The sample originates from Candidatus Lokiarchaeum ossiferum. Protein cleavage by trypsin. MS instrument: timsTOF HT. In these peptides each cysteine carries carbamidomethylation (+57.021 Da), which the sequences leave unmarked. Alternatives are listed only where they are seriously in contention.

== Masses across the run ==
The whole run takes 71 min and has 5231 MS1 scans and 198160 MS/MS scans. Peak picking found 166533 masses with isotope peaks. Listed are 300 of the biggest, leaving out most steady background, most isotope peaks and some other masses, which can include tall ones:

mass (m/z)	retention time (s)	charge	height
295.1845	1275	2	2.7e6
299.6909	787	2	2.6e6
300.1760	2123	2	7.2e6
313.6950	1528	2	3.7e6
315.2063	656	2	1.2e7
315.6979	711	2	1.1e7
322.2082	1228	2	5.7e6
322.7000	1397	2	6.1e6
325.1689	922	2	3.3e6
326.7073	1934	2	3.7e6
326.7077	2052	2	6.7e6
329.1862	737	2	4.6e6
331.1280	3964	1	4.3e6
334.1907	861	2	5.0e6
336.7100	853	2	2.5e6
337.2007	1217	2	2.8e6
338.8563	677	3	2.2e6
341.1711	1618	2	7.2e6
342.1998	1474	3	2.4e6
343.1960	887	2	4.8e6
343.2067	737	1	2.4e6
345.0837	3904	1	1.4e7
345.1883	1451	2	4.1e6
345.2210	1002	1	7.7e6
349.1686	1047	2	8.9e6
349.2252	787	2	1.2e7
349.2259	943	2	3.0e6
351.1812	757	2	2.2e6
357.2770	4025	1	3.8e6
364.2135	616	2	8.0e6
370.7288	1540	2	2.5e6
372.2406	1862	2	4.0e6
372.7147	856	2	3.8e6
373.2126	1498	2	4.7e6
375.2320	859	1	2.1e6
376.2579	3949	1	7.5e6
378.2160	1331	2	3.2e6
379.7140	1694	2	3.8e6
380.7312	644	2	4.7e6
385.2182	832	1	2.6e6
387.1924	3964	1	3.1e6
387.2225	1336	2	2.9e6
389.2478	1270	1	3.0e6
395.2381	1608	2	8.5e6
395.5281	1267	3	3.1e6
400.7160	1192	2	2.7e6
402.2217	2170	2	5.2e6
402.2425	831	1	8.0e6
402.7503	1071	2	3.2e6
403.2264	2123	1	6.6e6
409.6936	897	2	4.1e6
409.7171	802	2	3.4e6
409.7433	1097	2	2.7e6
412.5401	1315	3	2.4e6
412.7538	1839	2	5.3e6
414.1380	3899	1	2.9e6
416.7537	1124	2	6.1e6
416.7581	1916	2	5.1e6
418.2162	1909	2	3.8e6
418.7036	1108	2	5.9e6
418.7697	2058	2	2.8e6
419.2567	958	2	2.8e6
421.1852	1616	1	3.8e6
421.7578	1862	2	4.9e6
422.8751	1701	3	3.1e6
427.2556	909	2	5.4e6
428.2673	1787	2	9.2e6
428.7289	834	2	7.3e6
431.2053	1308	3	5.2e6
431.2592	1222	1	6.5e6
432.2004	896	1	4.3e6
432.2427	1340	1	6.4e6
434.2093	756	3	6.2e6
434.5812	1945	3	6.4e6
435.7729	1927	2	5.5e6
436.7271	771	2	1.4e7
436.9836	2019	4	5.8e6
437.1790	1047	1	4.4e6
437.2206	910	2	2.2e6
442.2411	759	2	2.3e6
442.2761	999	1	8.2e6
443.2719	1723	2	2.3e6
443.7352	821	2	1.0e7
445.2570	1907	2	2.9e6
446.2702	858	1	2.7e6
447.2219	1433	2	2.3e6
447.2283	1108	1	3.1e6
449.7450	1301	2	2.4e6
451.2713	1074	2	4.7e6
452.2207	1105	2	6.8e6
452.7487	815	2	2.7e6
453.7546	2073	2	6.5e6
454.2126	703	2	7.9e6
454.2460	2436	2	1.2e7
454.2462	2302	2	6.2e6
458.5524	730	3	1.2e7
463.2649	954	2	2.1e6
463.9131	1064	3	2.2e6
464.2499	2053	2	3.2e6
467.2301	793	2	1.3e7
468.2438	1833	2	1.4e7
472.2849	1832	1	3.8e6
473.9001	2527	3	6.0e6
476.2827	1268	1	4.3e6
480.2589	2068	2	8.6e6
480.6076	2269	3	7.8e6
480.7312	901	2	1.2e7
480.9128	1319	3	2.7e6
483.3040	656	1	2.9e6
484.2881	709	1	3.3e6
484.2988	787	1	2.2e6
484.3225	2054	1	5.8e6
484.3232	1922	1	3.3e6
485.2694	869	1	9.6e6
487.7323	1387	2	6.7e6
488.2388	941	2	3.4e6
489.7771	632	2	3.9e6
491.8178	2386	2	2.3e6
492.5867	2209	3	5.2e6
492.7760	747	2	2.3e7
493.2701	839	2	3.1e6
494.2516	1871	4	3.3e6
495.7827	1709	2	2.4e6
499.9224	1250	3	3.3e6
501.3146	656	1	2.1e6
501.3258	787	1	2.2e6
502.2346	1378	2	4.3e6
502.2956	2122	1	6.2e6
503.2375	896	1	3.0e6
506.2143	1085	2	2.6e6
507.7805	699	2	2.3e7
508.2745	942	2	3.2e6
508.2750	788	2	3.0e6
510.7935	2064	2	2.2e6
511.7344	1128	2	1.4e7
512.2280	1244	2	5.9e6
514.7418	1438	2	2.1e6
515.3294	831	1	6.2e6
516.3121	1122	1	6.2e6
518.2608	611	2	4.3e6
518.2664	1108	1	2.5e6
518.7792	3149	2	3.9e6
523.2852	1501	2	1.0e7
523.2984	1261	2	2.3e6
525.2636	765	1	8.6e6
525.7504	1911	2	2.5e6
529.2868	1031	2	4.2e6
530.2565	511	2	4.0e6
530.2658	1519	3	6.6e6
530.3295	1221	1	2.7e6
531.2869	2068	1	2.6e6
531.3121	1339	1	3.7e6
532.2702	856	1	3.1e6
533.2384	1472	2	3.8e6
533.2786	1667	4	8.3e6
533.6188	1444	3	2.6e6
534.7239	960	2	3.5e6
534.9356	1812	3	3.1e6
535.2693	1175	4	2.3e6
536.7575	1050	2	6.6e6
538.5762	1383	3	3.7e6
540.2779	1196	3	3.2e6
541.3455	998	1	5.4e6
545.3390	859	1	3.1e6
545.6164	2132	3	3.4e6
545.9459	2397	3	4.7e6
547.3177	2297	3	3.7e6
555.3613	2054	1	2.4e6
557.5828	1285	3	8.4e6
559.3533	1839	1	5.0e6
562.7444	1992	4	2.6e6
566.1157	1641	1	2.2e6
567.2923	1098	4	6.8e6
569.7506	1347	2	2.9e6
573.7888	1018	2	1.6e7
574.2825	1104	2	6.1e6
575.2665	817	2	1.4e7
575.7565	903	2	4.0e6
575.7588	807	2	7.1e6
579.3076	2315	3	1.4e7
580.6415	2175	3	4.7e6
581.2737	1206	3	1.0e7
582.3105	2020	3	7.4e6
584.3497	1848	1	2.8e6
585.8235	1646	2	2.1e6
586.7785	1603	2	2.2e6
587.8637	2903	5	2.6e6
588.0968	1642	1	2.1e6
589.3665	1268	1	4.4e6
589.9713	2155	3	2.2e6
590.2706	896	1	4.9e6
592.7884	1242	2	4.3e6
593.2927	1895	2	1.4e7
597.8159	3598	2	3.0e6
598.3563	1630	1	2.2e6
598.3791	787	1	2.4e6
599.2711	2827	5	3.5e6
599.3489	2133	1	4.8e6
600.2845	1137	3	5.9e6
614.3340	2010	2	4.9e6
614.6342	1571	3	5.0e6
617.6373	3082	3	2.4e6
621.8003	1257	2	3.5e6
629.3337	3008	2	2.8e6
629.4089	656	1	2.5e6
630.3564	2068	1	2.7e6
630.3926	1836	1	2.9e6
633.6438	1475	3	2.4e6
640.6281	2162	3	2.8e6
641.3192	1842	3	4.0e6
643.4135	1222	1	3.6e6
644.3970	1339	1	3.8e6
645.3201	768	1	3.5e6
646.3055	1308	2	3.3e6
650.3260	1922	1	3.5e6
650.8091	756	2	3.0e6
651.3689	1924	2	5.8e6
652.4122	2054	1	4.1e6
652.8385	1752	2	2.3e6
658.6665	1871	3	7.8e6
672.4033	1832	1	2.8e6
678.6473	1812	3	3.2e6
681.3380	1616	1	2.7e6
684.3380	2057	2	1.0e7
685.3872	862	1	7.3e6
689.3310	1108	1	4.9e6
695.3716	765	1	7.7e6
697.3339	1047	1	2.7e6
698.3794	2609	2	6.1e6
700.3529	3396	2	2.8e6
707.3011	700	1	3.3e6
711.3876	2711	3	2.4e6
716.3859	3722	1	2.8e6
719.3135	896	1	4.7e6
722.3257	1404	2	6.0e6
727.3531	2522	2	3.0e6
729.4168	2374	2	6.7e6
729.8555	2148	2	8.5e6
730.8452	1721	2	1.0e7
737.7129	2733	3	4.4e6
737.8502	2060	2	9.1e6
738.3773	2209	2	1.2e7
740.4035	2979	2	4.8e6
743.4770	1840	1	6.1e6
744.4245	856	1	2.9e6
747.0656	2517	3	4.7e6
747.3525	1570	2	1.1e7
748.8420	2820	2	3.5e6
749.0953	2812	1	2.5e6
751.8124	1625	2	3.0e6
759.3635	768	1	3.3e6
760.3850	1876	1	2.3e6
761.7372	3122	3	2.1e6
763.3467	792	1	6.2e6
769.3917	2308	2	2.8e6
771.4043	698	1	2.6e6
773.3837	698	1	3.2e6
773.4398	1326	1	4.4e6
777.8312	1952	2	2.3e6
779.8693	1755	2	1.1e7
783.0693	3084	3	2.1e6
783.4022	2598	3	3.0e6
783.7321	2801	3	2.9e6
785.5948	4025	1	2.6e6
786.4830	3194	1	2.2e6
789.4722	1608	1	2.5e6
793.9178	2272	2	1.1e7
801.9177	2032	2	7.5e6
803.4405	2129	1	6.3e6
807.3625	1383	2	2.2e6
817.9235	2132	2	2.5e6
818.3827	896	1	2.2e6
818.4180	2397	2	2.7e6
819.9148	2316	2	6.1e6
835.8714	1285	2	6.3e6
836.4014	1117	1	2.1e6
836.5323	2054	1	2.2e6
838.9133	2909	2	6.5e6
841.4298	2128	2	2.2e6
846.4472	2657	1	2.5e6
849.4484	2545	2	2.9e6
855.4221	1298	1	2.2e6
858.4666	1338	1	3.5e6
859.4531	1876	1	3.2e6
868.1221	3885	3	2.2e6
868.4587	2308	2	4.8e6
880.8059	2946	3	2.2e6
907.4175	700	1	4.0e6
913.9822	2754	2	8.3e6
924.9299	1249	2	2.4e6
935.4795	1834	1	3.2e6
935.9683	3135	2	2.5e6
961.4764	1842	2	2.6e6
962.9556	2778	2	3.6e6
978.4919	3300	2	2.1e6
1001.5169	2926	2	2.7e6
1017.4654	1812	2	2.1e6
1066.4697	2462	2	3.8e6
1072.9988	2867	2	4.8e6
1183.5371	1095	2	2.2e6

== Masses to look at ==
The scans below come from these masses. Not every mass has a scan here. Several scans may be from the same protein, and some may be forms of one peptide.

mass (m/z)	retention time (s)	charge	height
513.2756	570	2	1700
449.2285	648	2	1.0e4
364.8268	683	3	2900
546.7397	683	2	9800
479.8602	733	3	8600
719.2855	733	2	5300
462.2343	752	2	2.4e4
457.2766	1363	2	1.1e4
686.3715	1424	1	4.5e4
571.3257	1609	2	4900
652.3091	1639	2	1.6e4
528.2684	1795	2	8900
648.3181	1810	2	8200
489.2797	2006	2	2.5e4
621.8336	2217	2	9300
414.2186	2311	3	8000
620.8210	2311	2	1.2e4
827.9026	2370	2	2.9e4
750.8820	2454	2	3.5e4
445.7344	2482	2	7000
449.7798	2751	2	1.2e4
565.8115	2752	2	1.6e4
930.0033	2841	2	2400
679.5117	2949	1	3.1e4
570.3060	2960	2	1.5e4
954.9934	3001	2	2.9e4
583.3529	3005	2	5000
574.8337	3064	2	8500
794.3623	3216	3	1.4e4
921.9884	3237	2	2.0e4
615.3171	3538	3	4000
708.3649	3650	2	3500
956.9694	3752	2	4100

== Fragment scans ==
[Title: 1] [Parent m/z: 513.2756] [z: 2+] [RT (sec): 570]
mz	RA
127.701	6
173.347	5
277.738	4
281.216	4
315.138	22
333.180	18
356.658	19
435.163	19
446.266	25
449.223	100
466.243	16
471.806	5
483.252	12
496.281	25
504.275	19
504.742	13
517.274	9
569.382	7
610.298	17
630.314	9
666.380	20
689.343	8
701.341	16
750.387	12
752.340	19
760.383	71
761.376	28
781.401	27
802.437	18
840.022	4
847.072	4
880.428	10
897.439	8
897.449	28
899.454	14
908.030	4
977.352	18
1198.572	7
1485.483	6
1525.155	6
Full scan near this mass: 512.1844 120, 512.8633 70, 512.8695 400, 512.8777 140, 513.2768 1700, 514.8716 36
Peaks accounted for:
- y3 +GEK, 333.180
- y4 +L, 446.266
- y6 +EN, 689.343
- y7 +A, 760.383
- y8 +H, 897.439
- y8++, 449.223
- b4, 466.243
- b7 +NLG, 750.387
- y8-NH3, 880.428
- precursor-H2O++, 504.275
Rank 1: KHAENLGEK
P(correct): 0.99
Source protein: Uncharacterized protein (NEF87_001843, A0ABY6HQE2)

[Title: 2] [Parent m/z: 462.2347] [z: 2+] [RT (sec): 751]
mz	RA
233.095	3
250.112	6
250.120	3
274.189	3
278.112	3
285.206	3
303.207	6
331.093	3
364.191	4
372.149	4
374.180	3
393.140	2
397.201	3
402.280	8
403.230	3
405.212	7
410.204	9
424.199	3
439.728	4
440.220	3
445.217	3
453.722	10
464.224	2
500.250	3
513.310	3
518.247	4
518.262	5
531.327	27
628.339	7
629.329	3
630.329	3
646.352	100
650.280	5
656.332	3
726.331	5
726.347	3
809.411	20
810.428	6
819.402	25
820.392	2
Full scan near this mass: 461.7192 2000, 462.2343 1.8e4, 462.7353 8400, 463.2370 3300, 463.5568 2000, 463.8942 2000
Peaks accounted for:
- y3 +VRK, 402.280
- y4 +E, 531.327
- y5 +D, 646.352
- y6 +Y, 809.411
- y6++, 405.212
- b2 +NY, 278.112
- b3 +D, 393.140
- y2-H2O, 285.206
- y4-H2O, 513.310
- y5-H2O, 628.339
- y5-NH3, 629.329
- a2, 250.120
- precursor-NH3++, 453.722
- int. DEVR, 500.250
Rank 1: NYDEVRK
P(correct): 0.90
Source protein: Glutamyl-tRNA(Gln) amidotransferase subunit D (gatD, A0ABY6HUC2)

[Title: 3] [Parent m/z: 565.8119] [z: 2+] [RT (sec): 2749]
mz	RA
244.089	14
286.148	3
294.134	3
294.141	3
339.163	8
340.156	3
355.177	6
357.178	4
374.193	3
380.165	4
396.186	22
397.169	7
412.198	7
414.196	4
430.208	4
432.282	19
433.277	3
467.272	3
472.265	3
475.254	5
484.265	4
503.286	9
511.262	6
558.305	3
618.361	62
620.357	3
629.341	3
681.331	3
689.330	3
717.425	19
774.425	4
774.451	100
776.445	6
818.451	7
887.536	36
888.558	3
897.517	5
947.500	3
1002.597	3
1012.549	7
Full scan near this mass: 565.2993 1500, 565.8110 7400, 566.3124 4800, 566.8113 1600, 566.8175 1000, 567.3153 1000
Peaks accounted for:
- y4, 432.282
- y5 +W, 618.361
- y6 +V, 717.425
- y7 +G, 774.451
- y8 +I, 887.536
- b2 +EN, 244.089
- b3 +I, 357.178
- b4 +G, 414.196
- b3-H2O, 339.163
- b3-NH3, 340.156
- b4-H2O, 396.186
- b4-NH3, 397.169
- b6-H2O, 681.331
- int. GVWS, 430.208
Rank 1: ENIGVWSVVK
P(correct): 0.99
Source protein: Glutamyl-tRNA(Gln) amidotransferase subunit D (gatD, A0ABY6HUC2)

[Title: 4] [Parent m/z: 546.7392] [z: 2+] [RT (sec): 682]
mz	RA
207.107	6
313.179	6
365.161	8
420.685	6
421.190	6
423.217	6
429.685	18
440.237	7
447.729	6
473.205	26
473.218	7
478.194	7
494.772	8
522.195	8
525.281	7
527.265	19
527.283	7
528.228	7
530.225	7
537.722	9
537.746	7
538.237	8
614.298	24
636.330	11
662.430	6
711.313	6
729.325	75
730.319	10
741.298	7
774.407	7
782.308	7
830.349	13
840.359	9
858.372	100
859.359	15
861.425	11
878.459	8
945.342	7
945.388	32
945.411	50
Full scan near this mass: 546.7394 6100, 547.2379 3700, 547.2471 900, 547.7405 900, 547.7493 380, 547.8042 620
Peaks accounted for:
- y3 +QHR, 440.237
- y4 +S, 527.265
- y5 +S, 614.298
- y6 +D, 729.325
- y6++, 365.161
- y7 +E, 858.372
- y7++, 429.685
- y8 +S, 945.411
- y8++, 473.205
- y3-NH3, 423.217
- y6-H2O, 711.313
- y7-H2O, 840.359
- y7-H2O++, 420.685
- y7-H2O++ iso1, 421.190
Rank 1: FSEDSSQHR
P(correct): 0.99
Source protein: VWFA domain-containing protein (NEF87_004999, A0ABY6HYV6)

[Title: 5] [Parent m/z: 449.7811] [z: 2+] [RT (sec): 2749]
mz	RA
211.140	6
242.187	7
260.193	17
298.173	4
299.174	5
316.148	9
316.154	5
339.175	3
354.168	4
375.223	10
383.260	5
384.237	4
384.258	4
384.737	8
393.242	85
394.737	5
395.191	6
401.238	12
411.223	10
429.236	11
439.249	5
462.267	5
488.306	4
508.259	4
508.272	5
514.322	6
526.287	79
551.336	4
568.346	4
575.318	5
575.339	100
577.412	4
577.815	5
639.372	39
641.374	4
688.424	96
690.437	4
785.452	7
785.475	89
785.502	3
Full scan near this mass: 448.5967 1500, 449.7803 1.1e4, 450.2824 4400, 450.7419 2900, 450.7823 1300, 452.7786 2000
Peaks accounted for:
- y2 +IK, 260.193
- y3 +D, 375.223
- y4 +I, 488.306
- y5 +S, 575.339
- y6 +L, 688.424
- y7 +P, 785.475
- y7++, 393.242
- b6, 639.372
- y2-H2O, 242.187
- y7-H2O++, 384.237
- int. PLS, 298.173
- int. SID, 316.148
- int. LSID, 429.236
- int. PLSID, 526.287
Rank 1: LPLSIDIK
P(correct): 0.99
Source protein: VWFA domain-containing protein (NEF87_004999, A0ABY6HYV6)

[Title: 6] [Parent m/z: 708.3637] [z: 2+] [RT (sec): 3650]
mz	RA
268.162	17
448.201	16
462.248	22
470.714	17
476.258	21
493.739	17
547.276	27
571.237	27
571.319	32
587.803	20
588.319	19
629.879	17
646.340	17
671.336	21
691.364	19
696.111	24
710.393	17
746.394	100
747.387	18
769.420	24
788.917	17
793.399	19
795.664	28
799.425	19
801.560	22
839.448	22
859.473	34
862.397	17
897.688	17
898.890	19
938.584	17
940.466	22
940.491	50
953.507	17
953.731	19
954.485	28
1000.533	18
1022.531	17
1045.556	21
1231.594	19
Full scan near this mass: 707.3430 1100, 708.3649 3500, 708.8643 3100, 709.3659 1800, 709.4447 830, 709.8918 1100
Peaks accounted for:
- y4, 448.201
- y5 +V, 547.276
- y6 +V, 646.340
- y7 +F, 793.399
- y8 +F, 940.466
- y10++ +SF, 587.803
- y11 +G, 1231.594
- b5, 476.258
Rank 1: ALGSFFFVVDDAK
P(correct): 0.99
Source protein: Uncharacterized protein (NEF87_001843, A0ABY6HQE2)

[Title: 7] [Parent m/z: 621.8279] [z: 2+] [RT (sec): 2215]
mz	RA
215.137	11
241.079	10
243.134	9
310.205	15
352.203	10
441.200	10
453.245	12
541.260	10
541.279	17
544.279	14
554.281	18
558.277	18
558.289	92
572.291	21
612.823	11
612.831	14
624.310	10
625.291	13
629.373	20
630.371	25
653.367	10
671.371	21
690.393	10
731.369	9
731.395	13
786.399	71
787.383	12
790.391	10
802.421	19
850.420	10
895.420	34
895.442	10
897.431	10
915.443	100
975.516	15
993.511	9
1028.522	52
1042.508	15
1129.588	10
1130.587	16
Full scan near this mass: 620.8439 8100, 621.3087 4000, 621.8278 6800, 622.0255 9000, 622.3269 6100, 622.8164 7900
Peaks accounted for: no ion series assigned
Rank 1: unknown

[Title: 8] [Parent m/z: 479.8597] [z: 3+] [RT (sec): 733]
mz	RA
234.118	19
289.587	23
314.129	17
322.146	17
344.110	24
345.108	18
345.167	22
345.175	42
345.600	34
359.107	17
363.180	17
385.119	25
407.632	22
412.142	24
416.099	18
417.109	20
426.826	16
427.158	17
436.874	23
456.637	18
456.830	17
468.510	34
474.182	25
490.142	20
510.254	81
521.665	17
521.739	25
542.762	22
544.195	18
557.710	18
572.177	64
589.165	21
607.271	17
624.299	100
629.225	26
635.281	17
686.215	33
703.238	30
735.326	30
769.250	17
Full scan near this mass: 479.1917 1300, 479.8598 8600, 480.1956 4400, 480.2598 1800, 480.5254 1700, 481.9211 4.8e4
Peaks accounted for:
- y4, 510.254
- y5 +N, 624.299
- b3 +CHN, 412.142
- b4 +C, 572.177
- b5 +N, 686.215
- b6++ +Q, 407.632
- y3-H2O, 345.175
- y5-NH3, 607.271
- y6-NH3, 735.326
- precursor-NH3+++, 474.182
Rank 1: CHNCNQNFESK
P(correct): 0.99
Source protein: Uncharacterized protein (NEF87_002529, A0ABY6HUV7)

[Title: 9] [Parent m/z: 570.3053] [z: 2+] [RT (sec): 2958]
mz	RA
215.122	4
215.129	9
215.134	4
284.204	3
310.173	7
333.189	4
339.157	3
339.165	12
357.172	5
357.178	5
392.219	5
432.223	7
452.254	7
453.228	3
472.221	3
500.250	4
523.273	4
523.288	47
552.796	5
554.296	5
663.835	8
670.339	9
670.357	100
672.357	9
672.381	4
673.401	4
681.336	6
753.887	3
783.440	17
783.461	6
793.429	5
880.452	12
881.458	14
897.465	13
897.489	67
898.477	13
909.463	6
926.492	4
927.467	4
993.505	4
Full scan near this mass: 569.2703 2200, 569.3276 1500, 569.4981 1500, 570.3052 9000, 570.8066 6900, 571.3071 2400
Peaks accounted for:
- y2 +YK, 310.173
- y5 +GGV, 523.288
- y6 +F, 670.357
- y7 +L, 783.440
- y7++, 392.219
- y8 +N, 897.489
- b3 +EIN, 357.178
- b9, 993.505
- y8-NH3, 880.452
- b3-H2O, 339.165
- b4-H2O, 452.254
- b4-NH3, 453.228
- int. NLFG, 432.223
Rank 1: EINLFGGVYK
P(correct): 0.99
Source protein: Uncharacterized protein (NEF87_002529, A0ABY6HUV7)

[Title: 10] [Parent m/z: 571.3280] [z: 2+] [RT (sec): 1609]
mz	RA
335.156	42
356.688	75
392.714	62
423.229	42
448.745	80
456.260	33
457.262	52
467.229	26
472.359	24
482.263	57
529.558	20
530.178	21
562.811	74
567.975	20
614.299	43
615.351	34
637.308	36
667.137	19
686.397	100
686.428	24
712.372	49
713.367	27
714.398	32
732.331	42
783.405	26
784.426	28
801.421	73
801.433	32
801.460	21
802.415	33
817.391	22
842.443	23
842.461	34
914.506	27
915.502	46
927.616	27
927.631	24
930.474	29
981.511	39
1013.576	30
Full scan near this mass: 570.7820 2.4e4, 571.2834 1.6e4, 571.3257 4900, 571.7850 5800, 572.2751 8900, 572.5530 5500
Peaks accounted for:
- y6, 615.351
- y7 +A, 686.397
- y8 +D, 801.421
- y9 +L, 914.506
- b4, 456.260
- b7 +AAN, 712.372
- b7++, 356.688
- b8 +A, 783.405
- b9++ +L, 448.745
- precursor-NH3++, 562.811
Rank 1: ARLDAANALAR
P(correct): 0.99
Source protein: HEAT repeat domain-containing protein (NEF87_001299, A0ABY6HRA4)

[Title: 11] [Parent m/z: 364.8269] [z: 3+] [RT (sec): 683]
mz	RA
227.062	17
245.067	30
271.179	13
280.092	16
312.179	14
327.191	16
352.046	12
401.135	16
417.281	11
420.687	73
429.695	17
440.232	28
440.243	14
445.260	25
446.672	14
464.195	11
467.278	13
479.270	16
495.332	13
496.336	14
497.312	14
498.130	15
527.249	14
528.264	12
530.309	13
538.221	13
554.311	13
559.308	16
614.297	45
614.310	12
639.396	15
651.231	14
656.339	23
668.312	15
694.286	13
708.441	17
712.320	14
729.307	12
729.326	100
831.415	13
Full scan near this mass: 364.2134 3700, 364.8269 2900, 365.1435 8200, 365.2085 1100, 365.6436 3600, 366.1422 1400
The same neutral mass as scan 4, in a different charge state and at about the same time. Shared peaks include scan 4's y3, y5, y6 and y7++.
Peaks accounted for:
- y2 +HR, 312.179
- y3 +Q, 440.232
- y5 +SS, 614.297
- y6 +D, 729.326
- y7++ +E, 429.695
- y7-H2O++, 420.687
- y8-H2O++, 464.195
Rank 1: FSEDSSQHR
P(correct): 0.98
Source protein: VWFA domain-containing protein (NEF87_004999, A0ABY6HYV6)

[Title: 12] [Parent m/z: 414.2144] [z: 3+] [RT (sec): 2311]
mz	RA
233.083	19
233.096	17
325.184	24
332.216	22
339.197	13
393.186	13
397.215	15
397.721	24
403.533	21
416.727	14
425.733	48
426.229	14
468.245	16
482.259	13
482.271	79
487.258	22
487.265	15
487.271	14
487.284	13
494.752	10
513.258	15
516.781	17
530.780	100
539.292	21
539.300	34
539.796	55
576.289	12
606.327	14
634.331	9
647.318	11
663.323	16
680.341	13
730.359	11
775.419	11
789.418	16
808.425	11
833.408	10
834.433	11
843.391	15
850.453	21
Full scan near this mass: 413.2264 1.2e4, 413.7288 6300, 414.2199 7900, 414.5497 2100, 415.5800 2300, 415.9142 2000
Peaks accounted for:
- y5, 680.341
- y6++ +L, 397.215
- y7 +G, 850.453
- y7++, 425.733
- y8++ +I, 482.271
- y9++ +N, 539.292
- y4-NH3, 576.289
- y5-NH3, 663.323
- y6-H2O, 775.419
- y7-H2O++, 416.727
- y9-NH3++, 530.780
Rank 1: YNIGLSFDRR
P(correct): 0.90
Source protein: Uncharacterized protein (NEF87_002529, A0ABY6HUV7)

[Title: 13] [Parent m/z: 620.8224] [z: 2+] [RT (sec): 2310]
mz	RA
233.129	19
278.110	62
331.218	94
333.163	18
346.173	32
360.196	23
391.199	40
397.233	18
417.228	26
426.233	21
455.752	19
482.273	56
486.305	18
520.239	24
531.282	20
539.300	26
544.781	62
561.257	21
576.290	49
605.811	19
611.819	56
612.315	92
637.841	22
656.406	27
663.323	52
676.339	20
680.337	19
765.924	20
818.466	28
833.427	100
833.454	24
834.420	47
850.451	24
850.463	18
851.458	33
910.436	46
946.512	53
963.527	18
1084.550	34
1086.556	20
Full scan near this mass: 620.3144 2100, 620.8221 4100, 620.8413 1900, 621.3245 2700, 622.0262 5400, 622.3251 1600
Same neutral mass as scan 12, in a different charge state and at about the same time. The peaks in common include scan 12's y5, y7, y8++ and y9++.
Peaks accounted for:
- y2 +RR, 331.218
- y5 +SFD, 680.337
- y7 +GL, 850.451
- y8 +I, 963.527
- y8++, 482.273
- y9++ +N, 539.300
- b2 +YN, 278.110
- b3 +I, 391.199
- b8, 910.436
- y4-NH3, 576.290
- y5-NH3, 663.323
- y7-NH3, 833.427
- y8-NH3, 946.512
- precursor-H2O++, 611.819
- precursor-NH3++, 612.315
Rank 1: YNIGLSFDRR
P(correct): 0.98
Source protein: Uncharacterized protein (NEF87_002529, A0ABY6HUV7)

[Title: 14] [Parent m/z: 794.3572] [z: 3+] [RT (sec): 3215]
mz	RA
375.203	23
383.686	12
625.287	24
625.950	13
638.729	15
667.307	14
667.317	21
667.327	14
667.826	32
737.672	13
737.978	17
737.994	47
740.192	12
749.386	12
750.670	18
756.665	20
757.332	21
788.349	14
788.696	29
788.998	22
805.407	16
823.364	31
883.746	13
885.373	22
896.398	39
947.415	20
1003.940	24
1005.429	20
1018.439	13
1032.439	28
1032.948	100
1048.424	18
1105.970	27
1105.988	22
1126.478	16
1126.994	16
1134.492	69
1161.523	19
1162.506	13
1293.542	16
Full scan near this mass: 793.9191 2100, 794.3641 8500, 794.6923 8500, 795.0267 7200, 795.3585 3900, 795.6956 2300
Peaks accounted for:
- y5, 625.287
- y7 +ME, 885.373
- y8 +Y, 1048.424
- y9 +L, 1161.523
- y14++, 896.398
- y16++ +NT, 1003.940
- y17++ +G, 1032.439
- y18++ +F, 1105.988
- y19++ +G, 1134.492
- y19+++, 756.665
- b4, 375.203
- b12++, 667.317
- precursor-H2O+++, 788.349
- precursor-NH3+++, 788.696
Rank 1: LGFGNTFTNHMLYMEYDEAK
P(correct): 0.90
Source protein: Branched-chain-amino-acid transaminase (NEF87_001447, A0ABY6HQJ4)

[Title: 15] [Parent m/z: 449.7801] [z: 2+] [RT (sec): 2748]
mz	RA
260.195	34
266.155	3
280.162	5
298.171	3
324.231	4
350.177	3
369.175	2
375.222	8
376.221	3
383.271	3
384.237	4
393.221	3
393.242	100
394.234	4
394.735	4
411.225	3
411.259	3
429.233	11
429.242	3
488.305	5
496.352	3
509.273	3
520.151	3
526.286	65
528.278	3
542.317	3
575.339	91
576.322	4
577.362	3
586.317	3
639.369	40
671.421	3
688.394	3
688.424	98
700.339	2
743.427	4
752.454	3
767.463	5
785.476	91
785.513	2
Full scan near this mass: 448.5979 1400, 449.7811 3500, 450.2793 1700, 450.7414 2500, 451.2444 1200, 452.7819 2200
Same precursor as scan 5 and at about the same time. Shared peaks include that scan's b6, y2, y3, y4, y5, y6, y7 and y7++.
Peaks accounted for:
- y2 +IK, 260.195
- y3 +D, 375.222
- y4 +I, 488.305
- y5 +S, 575.339
- y6 +L, 688.424
- y7 +P, 785.476
- y7++, 393.242
- b3 +LPL, 324.231
- b4 +S, 411.259
- b6 +ID, 639.369
- b7 +I, 752.454
- y7-H2O, 767.463
- y7-H2O++, 384.237
- int. LSID, 429.233
- int. PLSID, 526.286
Rank 1: LPLSIDIK
P(correct): 0.99
Source protein: VWFA domain-containing protein (NEF87_004999, A0ABY6HYV6)

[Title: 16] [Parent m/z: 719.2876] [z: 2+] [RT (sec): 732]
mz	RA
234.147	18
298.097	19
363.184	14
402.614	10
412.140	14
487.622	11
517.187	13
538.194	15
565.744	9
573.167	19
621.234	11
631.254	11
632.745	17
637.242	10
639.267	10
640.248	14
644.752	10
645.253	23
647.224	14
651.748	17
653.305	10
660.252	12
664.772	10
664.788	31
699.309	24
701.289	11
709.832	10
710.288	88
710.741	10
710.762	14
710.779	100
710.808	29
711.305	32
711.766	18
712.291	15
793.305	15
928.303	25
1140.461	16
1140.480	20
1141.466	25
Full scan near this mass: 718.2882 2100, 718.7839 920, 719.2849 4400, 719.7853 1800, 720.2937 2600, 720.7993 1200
Peaks accounted for:
- y2 +SK, 234.147
- y3 +E, 363.184
- y9, 1140.480
- y10++ +H, 639.267
- b2 +CH, 298.097
- b3 +N, 412.140
- b7, 928.303
- b8++ +F, 538.194
- precursor-H2O++, 710.288
- precursor-NH3++, 710.779
Rank 1: CHNCNQNFESK
P(correct): 0.99
Source protein: Uncharacterized protein (NEF87_002529, A0ABY6HUV7)

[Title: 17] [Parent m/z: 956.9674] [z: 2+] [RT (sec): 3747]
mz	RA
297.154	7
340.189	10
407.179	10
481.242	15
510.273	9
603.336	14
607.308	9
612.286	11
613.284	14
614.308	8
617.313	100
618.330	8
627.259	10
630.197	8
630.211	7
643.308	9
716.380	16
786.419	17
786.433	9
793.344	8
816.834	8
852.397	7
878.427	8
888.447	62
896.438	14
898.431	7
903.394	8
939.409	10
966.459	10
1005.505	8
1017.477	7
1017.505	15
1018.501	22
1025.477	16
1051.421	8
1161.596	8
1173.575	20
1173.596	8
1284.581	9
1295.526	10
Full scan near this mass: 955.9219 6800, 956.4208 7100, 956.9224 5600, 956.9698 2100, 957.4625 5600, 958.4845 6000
Peaks accounted for:
- y5, 603.336
- y8 +PGM, 888.447
- y9 +E, 1017.505
- y11 +GV, 1173.575
- b4, 481.242
- b5 +M, 612.286
- b8 +QGV, 896.438
- b9 +E, 1025.477
- b8-H2O, 878.427
Rank 1: GYLFMQGVEPGMDDLLK
P(correct): 0.90
Source protein: Glutamyl-tRNA(Gln) amidotransferase subunit D (gatD, A0ABY6HUC2)

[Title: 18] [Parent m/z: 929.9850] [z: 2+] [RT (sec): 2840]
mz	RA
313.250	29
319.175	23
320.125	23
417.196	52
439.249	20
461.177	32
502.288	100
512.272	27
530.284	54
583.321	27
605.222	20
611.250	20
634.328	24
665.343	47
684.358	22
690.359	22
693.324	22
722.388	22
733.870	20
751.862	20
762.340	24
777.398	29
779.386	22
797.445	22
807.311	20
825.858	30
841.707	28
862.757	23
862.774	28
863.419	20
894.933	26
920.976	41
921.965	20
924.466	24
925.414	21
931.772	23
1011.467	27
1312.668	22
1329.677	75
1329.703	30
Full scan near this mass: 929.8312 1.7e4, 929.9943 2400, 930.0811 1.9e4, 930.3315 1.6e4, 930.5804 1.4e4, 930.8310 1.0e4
Peaks accounted for:
- y12, 1329.677
- y12++, 665.343
- y14++ +DI, 779.386
- b4, 417.196
- b5 +I, 530.284
- b8 +PLG, 797.445
- y12-NH3, 1312.668
- b5-H2O, 512.272
- a5, 502.288
- precursor-H2O++, 920.976
Rank 1: TLSDIPLGM(+15.99)IDANQNIK
P(correct): 0.90
Source protein: Glutamyl-tRNA(Gln) amidotransferase subunit D (gatD, A0ABY6HUC2)

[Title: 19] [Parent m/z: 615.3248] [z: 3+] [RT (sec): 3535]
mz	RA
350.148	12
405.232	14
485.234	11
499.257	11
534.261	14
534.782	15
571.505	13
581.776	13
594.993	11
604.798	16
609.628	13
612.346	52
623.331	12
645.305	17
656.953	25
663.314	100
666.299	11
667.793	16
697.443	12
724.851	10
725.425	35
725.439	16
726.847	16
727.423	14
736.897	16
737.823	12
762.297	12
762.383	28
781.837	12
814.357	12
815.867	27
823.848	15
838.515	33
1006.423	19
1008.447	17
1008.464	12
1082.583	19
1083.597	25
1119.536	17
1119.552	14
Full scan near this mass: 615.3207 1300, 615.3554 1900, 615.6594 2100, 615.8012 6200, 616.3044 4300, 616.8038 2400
Peaks accounted for:
- y5, 663.314
- y6 +V, 762.383
- y9 +LDE, 1119.536
- b4, 499.257
- b5 +L, 612.346
- b6 +L, 725.425
- b7 +L, 838.515
- b9 +DE, 1082.583
- y5-H2O, 645.305
Rank 1: ERVNLLLDEVEMLDR
P(correct): 0.99
Source protein: Vitamin B12 import ATP-binding protein BtuD (NEF87_004693, A0ABY6HYE2)

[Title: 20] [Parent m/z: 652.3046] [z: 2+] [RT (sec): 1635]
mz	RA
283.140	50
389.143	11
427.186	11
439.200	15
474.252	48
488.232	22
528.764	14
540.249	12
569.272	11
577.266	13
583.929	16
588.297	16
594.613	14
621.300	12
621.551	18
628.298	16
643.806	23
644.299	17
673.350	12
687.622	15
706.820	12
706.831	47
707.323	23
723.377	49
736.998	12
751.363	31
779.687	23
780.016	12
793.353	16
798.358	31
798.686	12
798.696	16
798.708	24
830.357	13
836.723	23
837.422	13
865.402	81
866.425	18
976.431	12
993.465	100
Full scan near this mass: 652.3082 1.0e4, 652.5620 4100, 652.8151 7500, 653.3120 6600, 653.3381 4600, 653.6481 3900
Peaks accounted for:
- y4, 474.252
- y5 +N, 588.297
- y6 +Y, 751.363
- y7 +N, 865.402
- y8 +Q, 993.465
- b3 +FYQ, 439.200
- b6 +NYN, 830.357
- y8-NH3, 976.431
- y8-H2O++, 488.232
- a2, 283.140
Rank 1: FYQNYNPTEK
P(correct): 0.99
Source protein: Uncharacterized protein (NEF87_000856, A0ABY6HMD1)

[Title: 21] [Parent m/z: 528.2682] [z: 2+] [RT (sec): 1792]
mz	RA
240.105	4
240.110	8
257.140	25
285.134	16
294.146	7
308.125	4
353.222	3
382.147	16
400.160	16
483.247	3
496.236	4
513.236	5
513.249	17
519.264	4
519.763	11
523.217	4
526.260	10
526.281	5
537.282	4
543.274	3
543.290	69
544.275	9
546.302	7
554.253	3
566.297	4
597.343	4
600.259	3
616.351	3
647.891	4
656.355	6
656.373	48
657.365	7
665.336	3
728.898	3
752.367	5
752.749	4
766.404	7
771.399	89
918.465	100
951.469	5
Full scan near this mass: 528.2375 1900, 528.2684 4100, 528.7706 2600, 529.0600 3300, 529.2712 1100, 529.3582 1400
Peaks accounted for:
- y5, 543.290
- y6 +L, 656.373
- y7 +D, 771.399
- y8 +F, 918.465
- b2 +HF, 285.134
- b3 +D, 400.160
- b4 +L, 513.249
- b7 +PAA, 752.367
- y5-NH3, 526.260
- b3-H2O, 382.147
- a2, 257.140
- precursor-H2O++, 519.264
Rank 1: HFDLPAAER
P(correct): 0.99
Source protein: Branched-chain-amino-acid transaminase (NEF87_001447, A0ABY6HQJ4)

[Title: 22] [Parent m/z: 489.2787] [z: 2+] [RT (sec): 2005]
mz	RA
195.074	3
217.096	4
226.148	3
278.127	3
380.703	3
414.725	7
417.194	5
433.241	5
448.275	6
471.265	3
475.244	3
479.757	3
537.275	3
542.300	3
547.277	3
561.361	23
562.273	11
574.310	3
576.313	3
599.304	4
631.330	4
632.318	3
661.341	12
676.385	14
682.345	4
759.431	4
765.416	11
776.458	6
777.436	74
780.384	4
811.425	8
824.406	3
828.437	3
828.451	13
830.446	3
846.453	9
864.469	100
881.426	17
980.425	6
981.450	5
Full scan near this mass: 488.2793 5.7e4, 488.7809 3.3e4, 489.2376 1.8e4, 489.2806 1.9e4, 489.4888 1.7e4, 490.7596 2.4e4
Peaks accounted for:
- y4, 448.275
- y5 +L, 561.361
- y6 +D, 676.385
- y7 +T, 777.436
- y8 +S, 864.469
- b4, 417.194
- y7-H2O, 759.431
- y7-NH3++, 380.703
- y8-H2O, 846.453
- b6-H2O, 599.304
Rank 1: ISTDLSLTK
P(correct): 0.99
Source protein: Geranylgeranyl transferase type II subunit beta (NEF87_000995, A0ABY6HMH2)

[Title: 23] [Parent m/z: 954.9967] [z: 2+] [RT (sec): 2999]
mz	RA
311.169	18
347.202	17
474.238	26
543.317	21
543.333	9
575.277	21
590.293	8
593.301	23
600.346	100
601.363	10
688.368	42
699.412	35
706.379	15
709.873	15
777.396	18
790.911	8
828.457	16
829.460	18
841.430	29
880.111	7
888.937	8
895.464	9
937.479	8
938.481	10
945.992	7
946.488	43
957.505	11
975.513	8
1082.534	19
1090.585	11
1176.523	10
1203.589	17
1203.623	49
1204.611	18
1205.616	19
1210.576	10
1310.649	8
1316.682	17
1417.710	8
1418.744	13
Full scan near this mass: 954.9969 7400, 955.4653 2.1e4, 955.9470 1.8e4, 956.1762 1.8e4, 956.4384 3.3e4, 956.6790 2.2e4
Peaks accounted for:
- y3 +ATR, 347.202
- y5 +PV, 543.333
- y6 +G, 600.346
- y7 +V, 699.412
- y8 +E, 828.457
- y9 +F, 975.513
- y11 +NN, 1203.623
- y12 +I, 1316.682
- y14++ +YT, 790.911
- y15++ +T, 841.430
- b5, 593.301
- b6 +I, 706.379
- b10, 1210.576
- y9-H2O, 957.505
- b3-H2O, 311.169
- b4-H2O, 474.238
- b5-H2O, 575.277
- b6-H2O, 688.368
- precursor-H2O++, 945.992
- precursor-NH3++, 946.488
Rank 1: NITYTINNFEVGPVATR
P(correct): 0.99
Source protein: Branched-chain-amino-acid transaminase (NEF87_001447, A0ABY6HQJ4)

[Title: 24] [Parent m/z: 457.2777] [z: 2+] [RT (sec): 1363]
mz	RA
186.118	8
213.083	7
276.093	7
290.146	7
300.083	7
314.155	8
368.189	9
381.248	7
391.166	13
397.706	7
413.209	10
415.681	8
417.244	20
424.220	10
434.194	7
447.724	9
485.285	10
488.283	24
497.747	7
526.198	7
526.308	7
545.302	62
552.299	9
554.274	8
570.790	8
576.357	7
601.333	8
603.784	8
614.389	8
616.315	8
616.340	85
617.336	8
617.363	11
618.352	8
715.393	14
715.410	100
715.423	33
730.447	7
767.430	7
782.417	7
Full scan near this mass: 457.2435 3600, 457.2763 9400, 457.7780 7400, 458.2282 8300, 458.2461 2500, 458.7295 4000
Peaks accounted for:
- y5, 417.244
- y6 +A, 488.283
- y7 +G, 545.302
- y8 +A, 616.340
- y9 +V, 715.410
- b10, 767.430
Rank 1: VVVAGAGGVGK
P(correct): 0.99
Source protein: GTP-binding protein (NEF87_002639, A0ABY6HUX2)

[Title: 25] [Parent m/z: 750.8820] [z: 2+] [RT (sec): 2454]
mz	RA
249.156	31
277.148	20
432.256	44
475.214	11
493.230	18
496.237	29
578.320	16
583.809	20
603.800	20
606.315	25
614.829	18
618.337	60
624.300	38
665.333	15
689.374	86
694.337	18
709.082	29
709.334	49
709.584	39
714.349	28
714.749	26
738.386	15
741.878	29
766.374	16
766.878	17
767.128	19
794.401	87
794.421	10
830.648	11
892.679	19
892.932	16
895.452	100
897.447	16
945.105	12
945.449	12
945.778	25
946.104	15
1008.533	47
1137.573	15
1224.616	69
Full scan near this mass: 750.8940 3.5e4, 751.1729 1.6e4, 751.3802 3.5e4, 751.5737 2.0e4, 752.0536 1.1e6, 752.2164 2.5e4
Peaks accounted for:
- y4, 496.237
- y5 +Q, 624.300
- y7 +GI, 794.401
- y8 +T, 895.452
- y9 +L, 1008.533
- y10 +E, 1137.573
- y11 +S, 1224.616
- y12++ +Y, 694.337
- b4, 493.230
- b5 +L, 606.315
- y11-H2O++, 603.800
- b4-H2O, 475.214
- a2, 249.156
- a5, 578.320
- precursor-H2O++, 741.878
Rank 1: LYSELTGIQYGEK
P(correct): 0.99
Source protein: Branched-chain-amino-acid transaminase (NEF87_001447, A0ABY6HQJ4)

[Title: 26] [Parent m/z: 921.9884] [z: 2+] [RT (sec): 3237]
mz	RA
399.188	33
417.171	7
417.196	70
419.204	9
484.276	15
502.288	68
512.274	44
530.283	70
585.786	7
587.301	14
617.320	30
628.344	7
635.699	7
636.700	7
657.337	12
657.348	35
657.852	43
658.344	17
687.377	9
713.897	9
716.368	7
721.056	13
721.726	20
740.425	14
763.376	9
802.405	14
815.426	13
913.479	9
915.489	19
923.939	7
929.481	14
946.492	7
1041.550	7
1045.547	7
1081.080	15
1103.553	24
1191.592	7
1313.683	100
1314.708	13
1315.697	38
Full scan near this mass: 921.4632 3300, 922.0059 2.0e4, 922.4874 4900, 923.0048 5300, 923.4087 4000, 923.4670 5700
Against scan 18, this peptide measures about 15.99 Da lighter. Shared peaks include scan 18's b4 and b5. Shifted by that mass, divided by the ion's charge: scan 18's y12 to 1313.683, y12++ to 657.348.
Peaks accounted for:
- y6, 687.377
- y7 +D, 802.405
- y8 +I, 915.489
- y10 +GM, 1103.553
- y12 +PL, 1313.683
- y12++, 657.348
- y13++ +I, 713.897
- b4, 417.196
- b5 +I, 530.283
- b7 +PL, 740.425
- b10 +GMI, 1041.550
- b4-H2O, 399.188
- b5-H2O, 512.274
- a5, 502.288
- precursor-NH3++, 913.479
- y12++ iso1, 657.852
Rank 1: TLSDIPLGMIDANQNIK
P(correct): 0.90
Source protein: Glutamyl-tRNA(Gln) amidotransferase subunit D (gatD, A0ABY6HUC2)

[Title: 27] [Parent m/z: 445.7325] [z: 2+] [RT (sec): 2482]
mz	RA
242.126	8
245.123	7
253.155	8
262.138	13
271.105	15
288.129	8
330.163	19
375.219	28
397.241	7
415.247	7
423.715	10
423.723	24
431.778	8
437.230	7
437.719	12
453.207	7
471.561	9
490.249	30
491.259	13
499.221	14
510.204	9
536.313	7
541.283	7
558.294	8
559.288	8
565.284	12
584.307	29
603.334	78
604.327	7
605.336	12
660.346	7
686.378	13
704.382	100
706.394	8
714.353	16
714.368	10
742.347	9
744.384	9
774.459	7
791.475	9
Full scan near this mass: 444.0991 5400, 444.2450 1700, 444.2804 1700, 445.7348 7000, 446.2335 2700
Peaks accounted for:
- y2 +DK, 262.138
- y3 +I, 375.219
- y4 +D, 490.249
- y5 +L, 603.334
- y6 +T, 704.382
- b2 +WT, 288.129
- y6-H2O, 686.378
- int. TLD, 330.163
Rank 1: WTLDIDK
P(correct): 0.90
Source protein: Uncharacterized protein (NEF87_002747, A0ABY6HVS5)

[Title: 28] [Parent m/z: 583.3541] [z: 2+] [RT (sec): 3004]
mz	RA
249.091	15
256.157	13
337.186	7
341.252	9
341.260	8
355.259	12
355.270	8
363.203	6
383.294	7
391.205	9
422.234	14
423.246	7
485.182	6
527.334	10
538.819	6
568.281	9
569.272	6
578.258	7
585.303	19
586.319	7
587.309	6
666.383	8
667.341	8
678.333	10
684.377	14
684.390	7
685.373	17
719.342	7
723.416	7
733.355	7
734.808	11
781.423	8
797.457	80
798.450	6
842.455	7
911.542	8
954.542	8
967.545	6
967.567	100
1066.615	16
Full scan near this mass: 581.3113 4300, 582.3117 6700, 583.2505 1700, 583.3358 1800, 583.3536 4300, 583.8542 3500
Peaks accounted for:
- y3 +QFK, 422.234
- y4 +Y, 585.303
- y5 +V, 684.377
- y6 +I, 797.457
- y8 +GI, 967.567
- y9 +V, 1066.615
- y4-NH3, 568.281
- y5-NH3, 667.341
Rank 1: VVGIIVYQFK
P(correct): 0.99
Source protein: Uncharacterized protein (NEF87_000856, A0ABY6HMD1)

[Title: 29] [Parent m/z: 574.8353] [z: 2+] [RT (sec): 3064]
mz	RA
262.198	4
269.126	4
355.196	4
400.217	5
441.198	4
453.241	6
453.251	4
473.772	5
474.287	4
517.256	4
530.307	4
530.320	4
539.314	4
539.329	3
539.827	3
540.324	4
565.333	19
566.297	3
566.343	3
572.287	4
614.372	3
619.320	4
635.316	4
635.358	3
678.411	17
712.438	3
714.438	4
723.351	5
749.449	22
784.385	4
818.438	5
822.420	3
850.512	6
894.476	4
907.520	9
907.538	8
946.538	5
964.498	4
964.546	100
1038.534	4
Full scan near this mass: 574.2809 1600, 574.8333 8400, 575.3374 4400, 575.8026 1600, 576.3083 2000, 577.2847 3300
Peaks accounted for:
- y5, 565.333
- y6 +L, 678.411
- y7 +A, 749.449
- y8 +T, 850.512
- y9 +G, 907.520
- y10 +G, 964.546
- y11++ +L, 539.314
- b5, 400.217
- b9, 818.438
- y10-H2O, 946.538
- y10-H2O++, 473.772
- y11-H2O++, 530.320
- b6-H2O, 453.241
Rank 1: ALGGTALFSALK
P(correct): 0.99
Source protein: VWFA domain-containing protein (NEF87_004999, A0ABY6HYV6)

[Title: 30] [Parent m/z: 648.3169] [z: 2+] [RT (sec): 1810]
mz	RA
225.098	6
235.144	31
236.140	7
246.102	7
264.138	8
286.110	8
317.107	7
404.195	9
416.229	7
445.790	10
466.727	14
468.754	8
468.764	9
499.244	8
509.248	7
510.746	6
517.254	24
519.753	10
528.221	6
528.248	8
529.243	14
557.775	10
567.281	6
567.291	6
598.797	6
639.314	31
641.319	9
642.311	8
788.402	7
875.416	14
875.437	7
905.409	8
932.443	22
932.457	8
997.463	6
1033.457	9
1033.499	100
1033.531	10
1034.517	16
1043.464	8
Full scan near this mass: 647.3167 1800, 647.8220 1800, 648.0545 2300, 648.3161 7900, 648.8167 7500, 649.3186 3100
Peaks accounted for:
- y4, 528.248
- y5 +I, 641.319
- y6 +F, 788.402
- y7 +S, 875.416
- y8 +G, 932.443
- y8++, 466.727
- y9 +T, 1033.499
- y9++, 517.254
- y10-H2O++, 557.775
- a2, 235.144
- precursor-H2O++, 639.314
Rank 1: YVTGSFIEDHK
P(correct): 0.99
Source protein: GTP-binding protein (NEF87_002639, A0ABY6HUX2)

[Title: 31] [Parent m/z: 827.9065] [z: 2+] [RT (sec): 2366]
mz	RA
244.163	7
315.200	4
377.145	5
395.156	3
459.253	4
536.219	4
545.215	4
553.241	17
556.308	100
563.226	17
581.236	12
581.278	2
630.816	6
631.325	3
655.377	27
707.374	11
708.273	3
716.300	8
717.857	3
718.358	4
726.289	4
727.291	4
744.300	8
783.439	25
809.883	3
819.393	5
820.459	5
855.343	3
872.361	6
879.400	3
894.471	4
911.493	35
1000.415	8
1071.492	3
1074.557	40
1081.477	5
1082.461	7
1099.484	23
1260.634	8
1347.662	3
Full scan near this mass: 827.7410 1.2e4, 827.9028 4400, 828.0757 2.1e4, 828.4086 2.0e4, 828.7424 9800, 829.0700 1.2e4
Peaks accounted for:
- y7, 707.374
- y8 +L, 820.459
Rank 1: GVVEGMNM(+15.99)LPSAAYAK isolated at M+1
P(correct): 0.40
Also possible: GVVEGM(+15.99)NMLPSAAYAK isolated at M+1, probability 0.15; none of these, probability 0.45
The site of the modification is ambiguous.
Source protein: Glutamyl-tRNA(Gln) amidotransferase subunit D (gatD, A0ABY6HUC2), if the peptide is right

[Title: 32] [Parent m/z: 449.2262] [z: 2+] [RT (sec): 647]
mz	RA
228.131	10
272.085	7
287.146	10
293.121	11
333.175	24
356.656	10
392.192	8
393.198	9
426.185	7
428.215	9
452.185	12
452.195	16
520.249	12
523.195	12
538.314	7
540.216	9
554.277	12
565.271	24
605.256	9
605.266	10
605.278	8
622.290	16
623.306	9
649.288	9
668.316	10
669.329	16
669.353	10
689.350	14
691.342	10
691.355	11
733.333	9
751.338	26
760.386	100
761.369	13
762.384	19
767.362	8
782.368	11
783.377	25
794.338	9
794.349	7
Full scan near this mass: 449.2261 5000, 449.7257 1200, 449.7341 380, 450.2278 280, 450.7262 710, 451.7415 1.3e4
Against scan 1, the neutral mass is about 128.10 Da lighter. Recurring here: that scan's y3, y6 and y7. Shifted by that mass: that scan's b7 to 622.290 (b6 here).
Peaks accounted for:
- y3 +GEK, 333.175
- y6 +ENL, 689.350
- y7 +A, 760.386
- b4, 452.185
- b5 +L, 565.271
- b6 +G, 622.290
- b7 +E, 751.338
- b6-NH3, 605.266
- b7-H2O, 733.333
- int. AENL, 428.215
Rank 1: HAENLGEK
P(correct): 0.99
Source protein: Uncharacterized protein (NEF87_001843, A0ABY6HQE2)

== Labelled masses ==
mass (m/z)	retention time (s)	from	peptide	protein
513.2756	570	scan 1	KHAENLGEK	Uncharacterized protein (A0ABY6HQE2)
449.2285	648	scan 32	HAENLGEK	Uncharacterized protein (A0ABY6HQE2)
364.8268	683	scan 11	FSEDSSQHR	VWFA domain-containing protein (A0ABY6HYV6)
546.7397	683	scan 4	FSEDSSQHR	VWFA domain-containing protein (A0ABY6HYV6)
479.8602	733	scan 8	CHNCNQNFESK	Uncharacterized protein (A0ABY6HUV7)
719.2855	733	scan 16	CHNCNQNFESK	Uncharacterized protein (A0ABY6HUV7)
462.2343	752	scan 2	NYDEVRK	gatD
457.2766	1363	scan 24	VVVAGAGGVGK	GTP-binding protein (A0ABY6HUX2)
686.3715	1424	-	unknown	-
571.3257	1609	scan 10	ARLDAANALAR	HEAT repeat domain-containing protein (A0ABY6HRA4)
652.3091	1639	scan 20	FYQNYNPTEK	Uncharacterized protein (A0ABY6HMD1)
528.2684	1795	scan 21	HFDLPAAER	Branched-chain-amino-acid transaminase (A0ABY6HQJ4)
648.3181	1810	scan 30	YVTGSFIEDHK	GTP-binding protein (A0ABY6HUX2)
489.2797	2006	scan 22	ISTDLSLTK	Geranylgeranyl transferase type II subunit beta (A0ABY6HMH2)
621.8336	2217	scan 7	unknown	-
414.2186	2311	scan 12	YNIGLSFDRR	Uncharacterized protein (A0ABY6HUV7)
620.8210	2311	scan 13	YNIGLSFDRR	Uncharacterized protein (A0ABY6HUV7)
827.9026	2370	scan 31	GVVEGMNM(+15.99)LPSAAYAK isolated at M+1 (only a guess)	gatD, if the peptide is right
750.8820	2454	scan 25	LYSELTGIQYGEK	Branched-chain-amino-acid transaminase (A0ABY6HQJ4)
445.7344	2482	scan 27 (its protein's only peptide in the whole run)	WTLDIDK	Uncharacterized protein (A0ABY6HVS5) (rests on one peptide)
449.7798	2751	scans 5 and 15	LPLSIDIK	VWFA domain-containing protein (A0ABY6HYV6)
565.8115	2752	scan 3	ENIGVWSVVK	gatD
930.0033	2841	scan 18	TLSDIPLGM(+15.99)IDANQNIK	gatD
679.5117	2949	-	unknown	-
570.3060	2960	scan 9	EINLFGGVYK	Uncharacterized protein (A0ABY6HUV7)
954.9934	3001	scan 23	NITYTINNFEVGPVATR	Branched-chain-amino-acid transaminase (A0ABY6HQJ4)
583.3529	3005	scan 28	VVGIIVYQFK	Uncharacterized protein (A0ABY6HMD1)
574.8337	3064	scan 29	ALGGTALFSALK	VWFA domain-containing protein (A0ABY6HYV6)
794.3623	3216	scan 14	LGFGNTFTNHMLYMEYDEAK	Branched-chain-amino-acid transaminase (A0ABY6HQJ4)
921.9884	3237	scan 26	TLSDIPLGMIDANQNIK	gatD
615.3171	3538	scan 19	ERVNLLLDEVEMLDR	Vitamin B12 import ATP-binding protein BtuD (A0ABY6HYE2)
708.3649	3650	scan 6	ALGSFFFVVDDAK	Uncharacterized protein (A0ABY6HQE2)
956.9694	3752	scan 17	GYLFMQGVEPGMDDLLK	gatD

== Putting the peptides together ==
- Scans 1, 6 and 32: 3 peptides of Uncharacterized protein (NEF87_001843, A0ABY6HQE2). These scans cover residues 2-14 and 197-205 of its 289 residues.
- Scans 2, 3, 17, 18 and 26: 4 peptides of Glutamyl-tRNA(Gln) amidotransferase subunit D (gatD, A0ABY6HUC2). These scans cover residues 25-34, 278-294, 423-429 and 447-463 of its 475 residues. Scan 31 may belong here too.
- Scans 4, 5, 11, 15 and 29: 3 peptides of VWFA domain-containing protein (NEF87_004999, A0ABY6HYV6). These scans cover residues 23-30, 114-125 and 333-341 of its 383 residues.
- Scans 8, 9, 12, 13 and 16: 3 peptides of Uncharacterized protein (NEF87_002529, A0ABY6HUV7). These scans cover residues 11-31 and 60-69 of its 109 residues.
- Scans 14, 21, 23 and 25: 4 peptides of Branched-chain-amino-acid transaminase (NEF87_001447, A0ABY6HQJ4). These scans cover residues 21-40, 269-277 and 315-344 of its 356 residues.
- Scans 20 and 28: 2 peptides of Uncharacterized protein (NEF87_000856, A0ABY6HMD1). These scans cover residues 2-11 and 282-291 of its 422 residues.
- Scans 24 and 30: 2 peptides of GTP-binding protein (NEF87_002639, A0ABY6HUX2). These scans cover residues 9-19 and 26-36 of its 175 residues.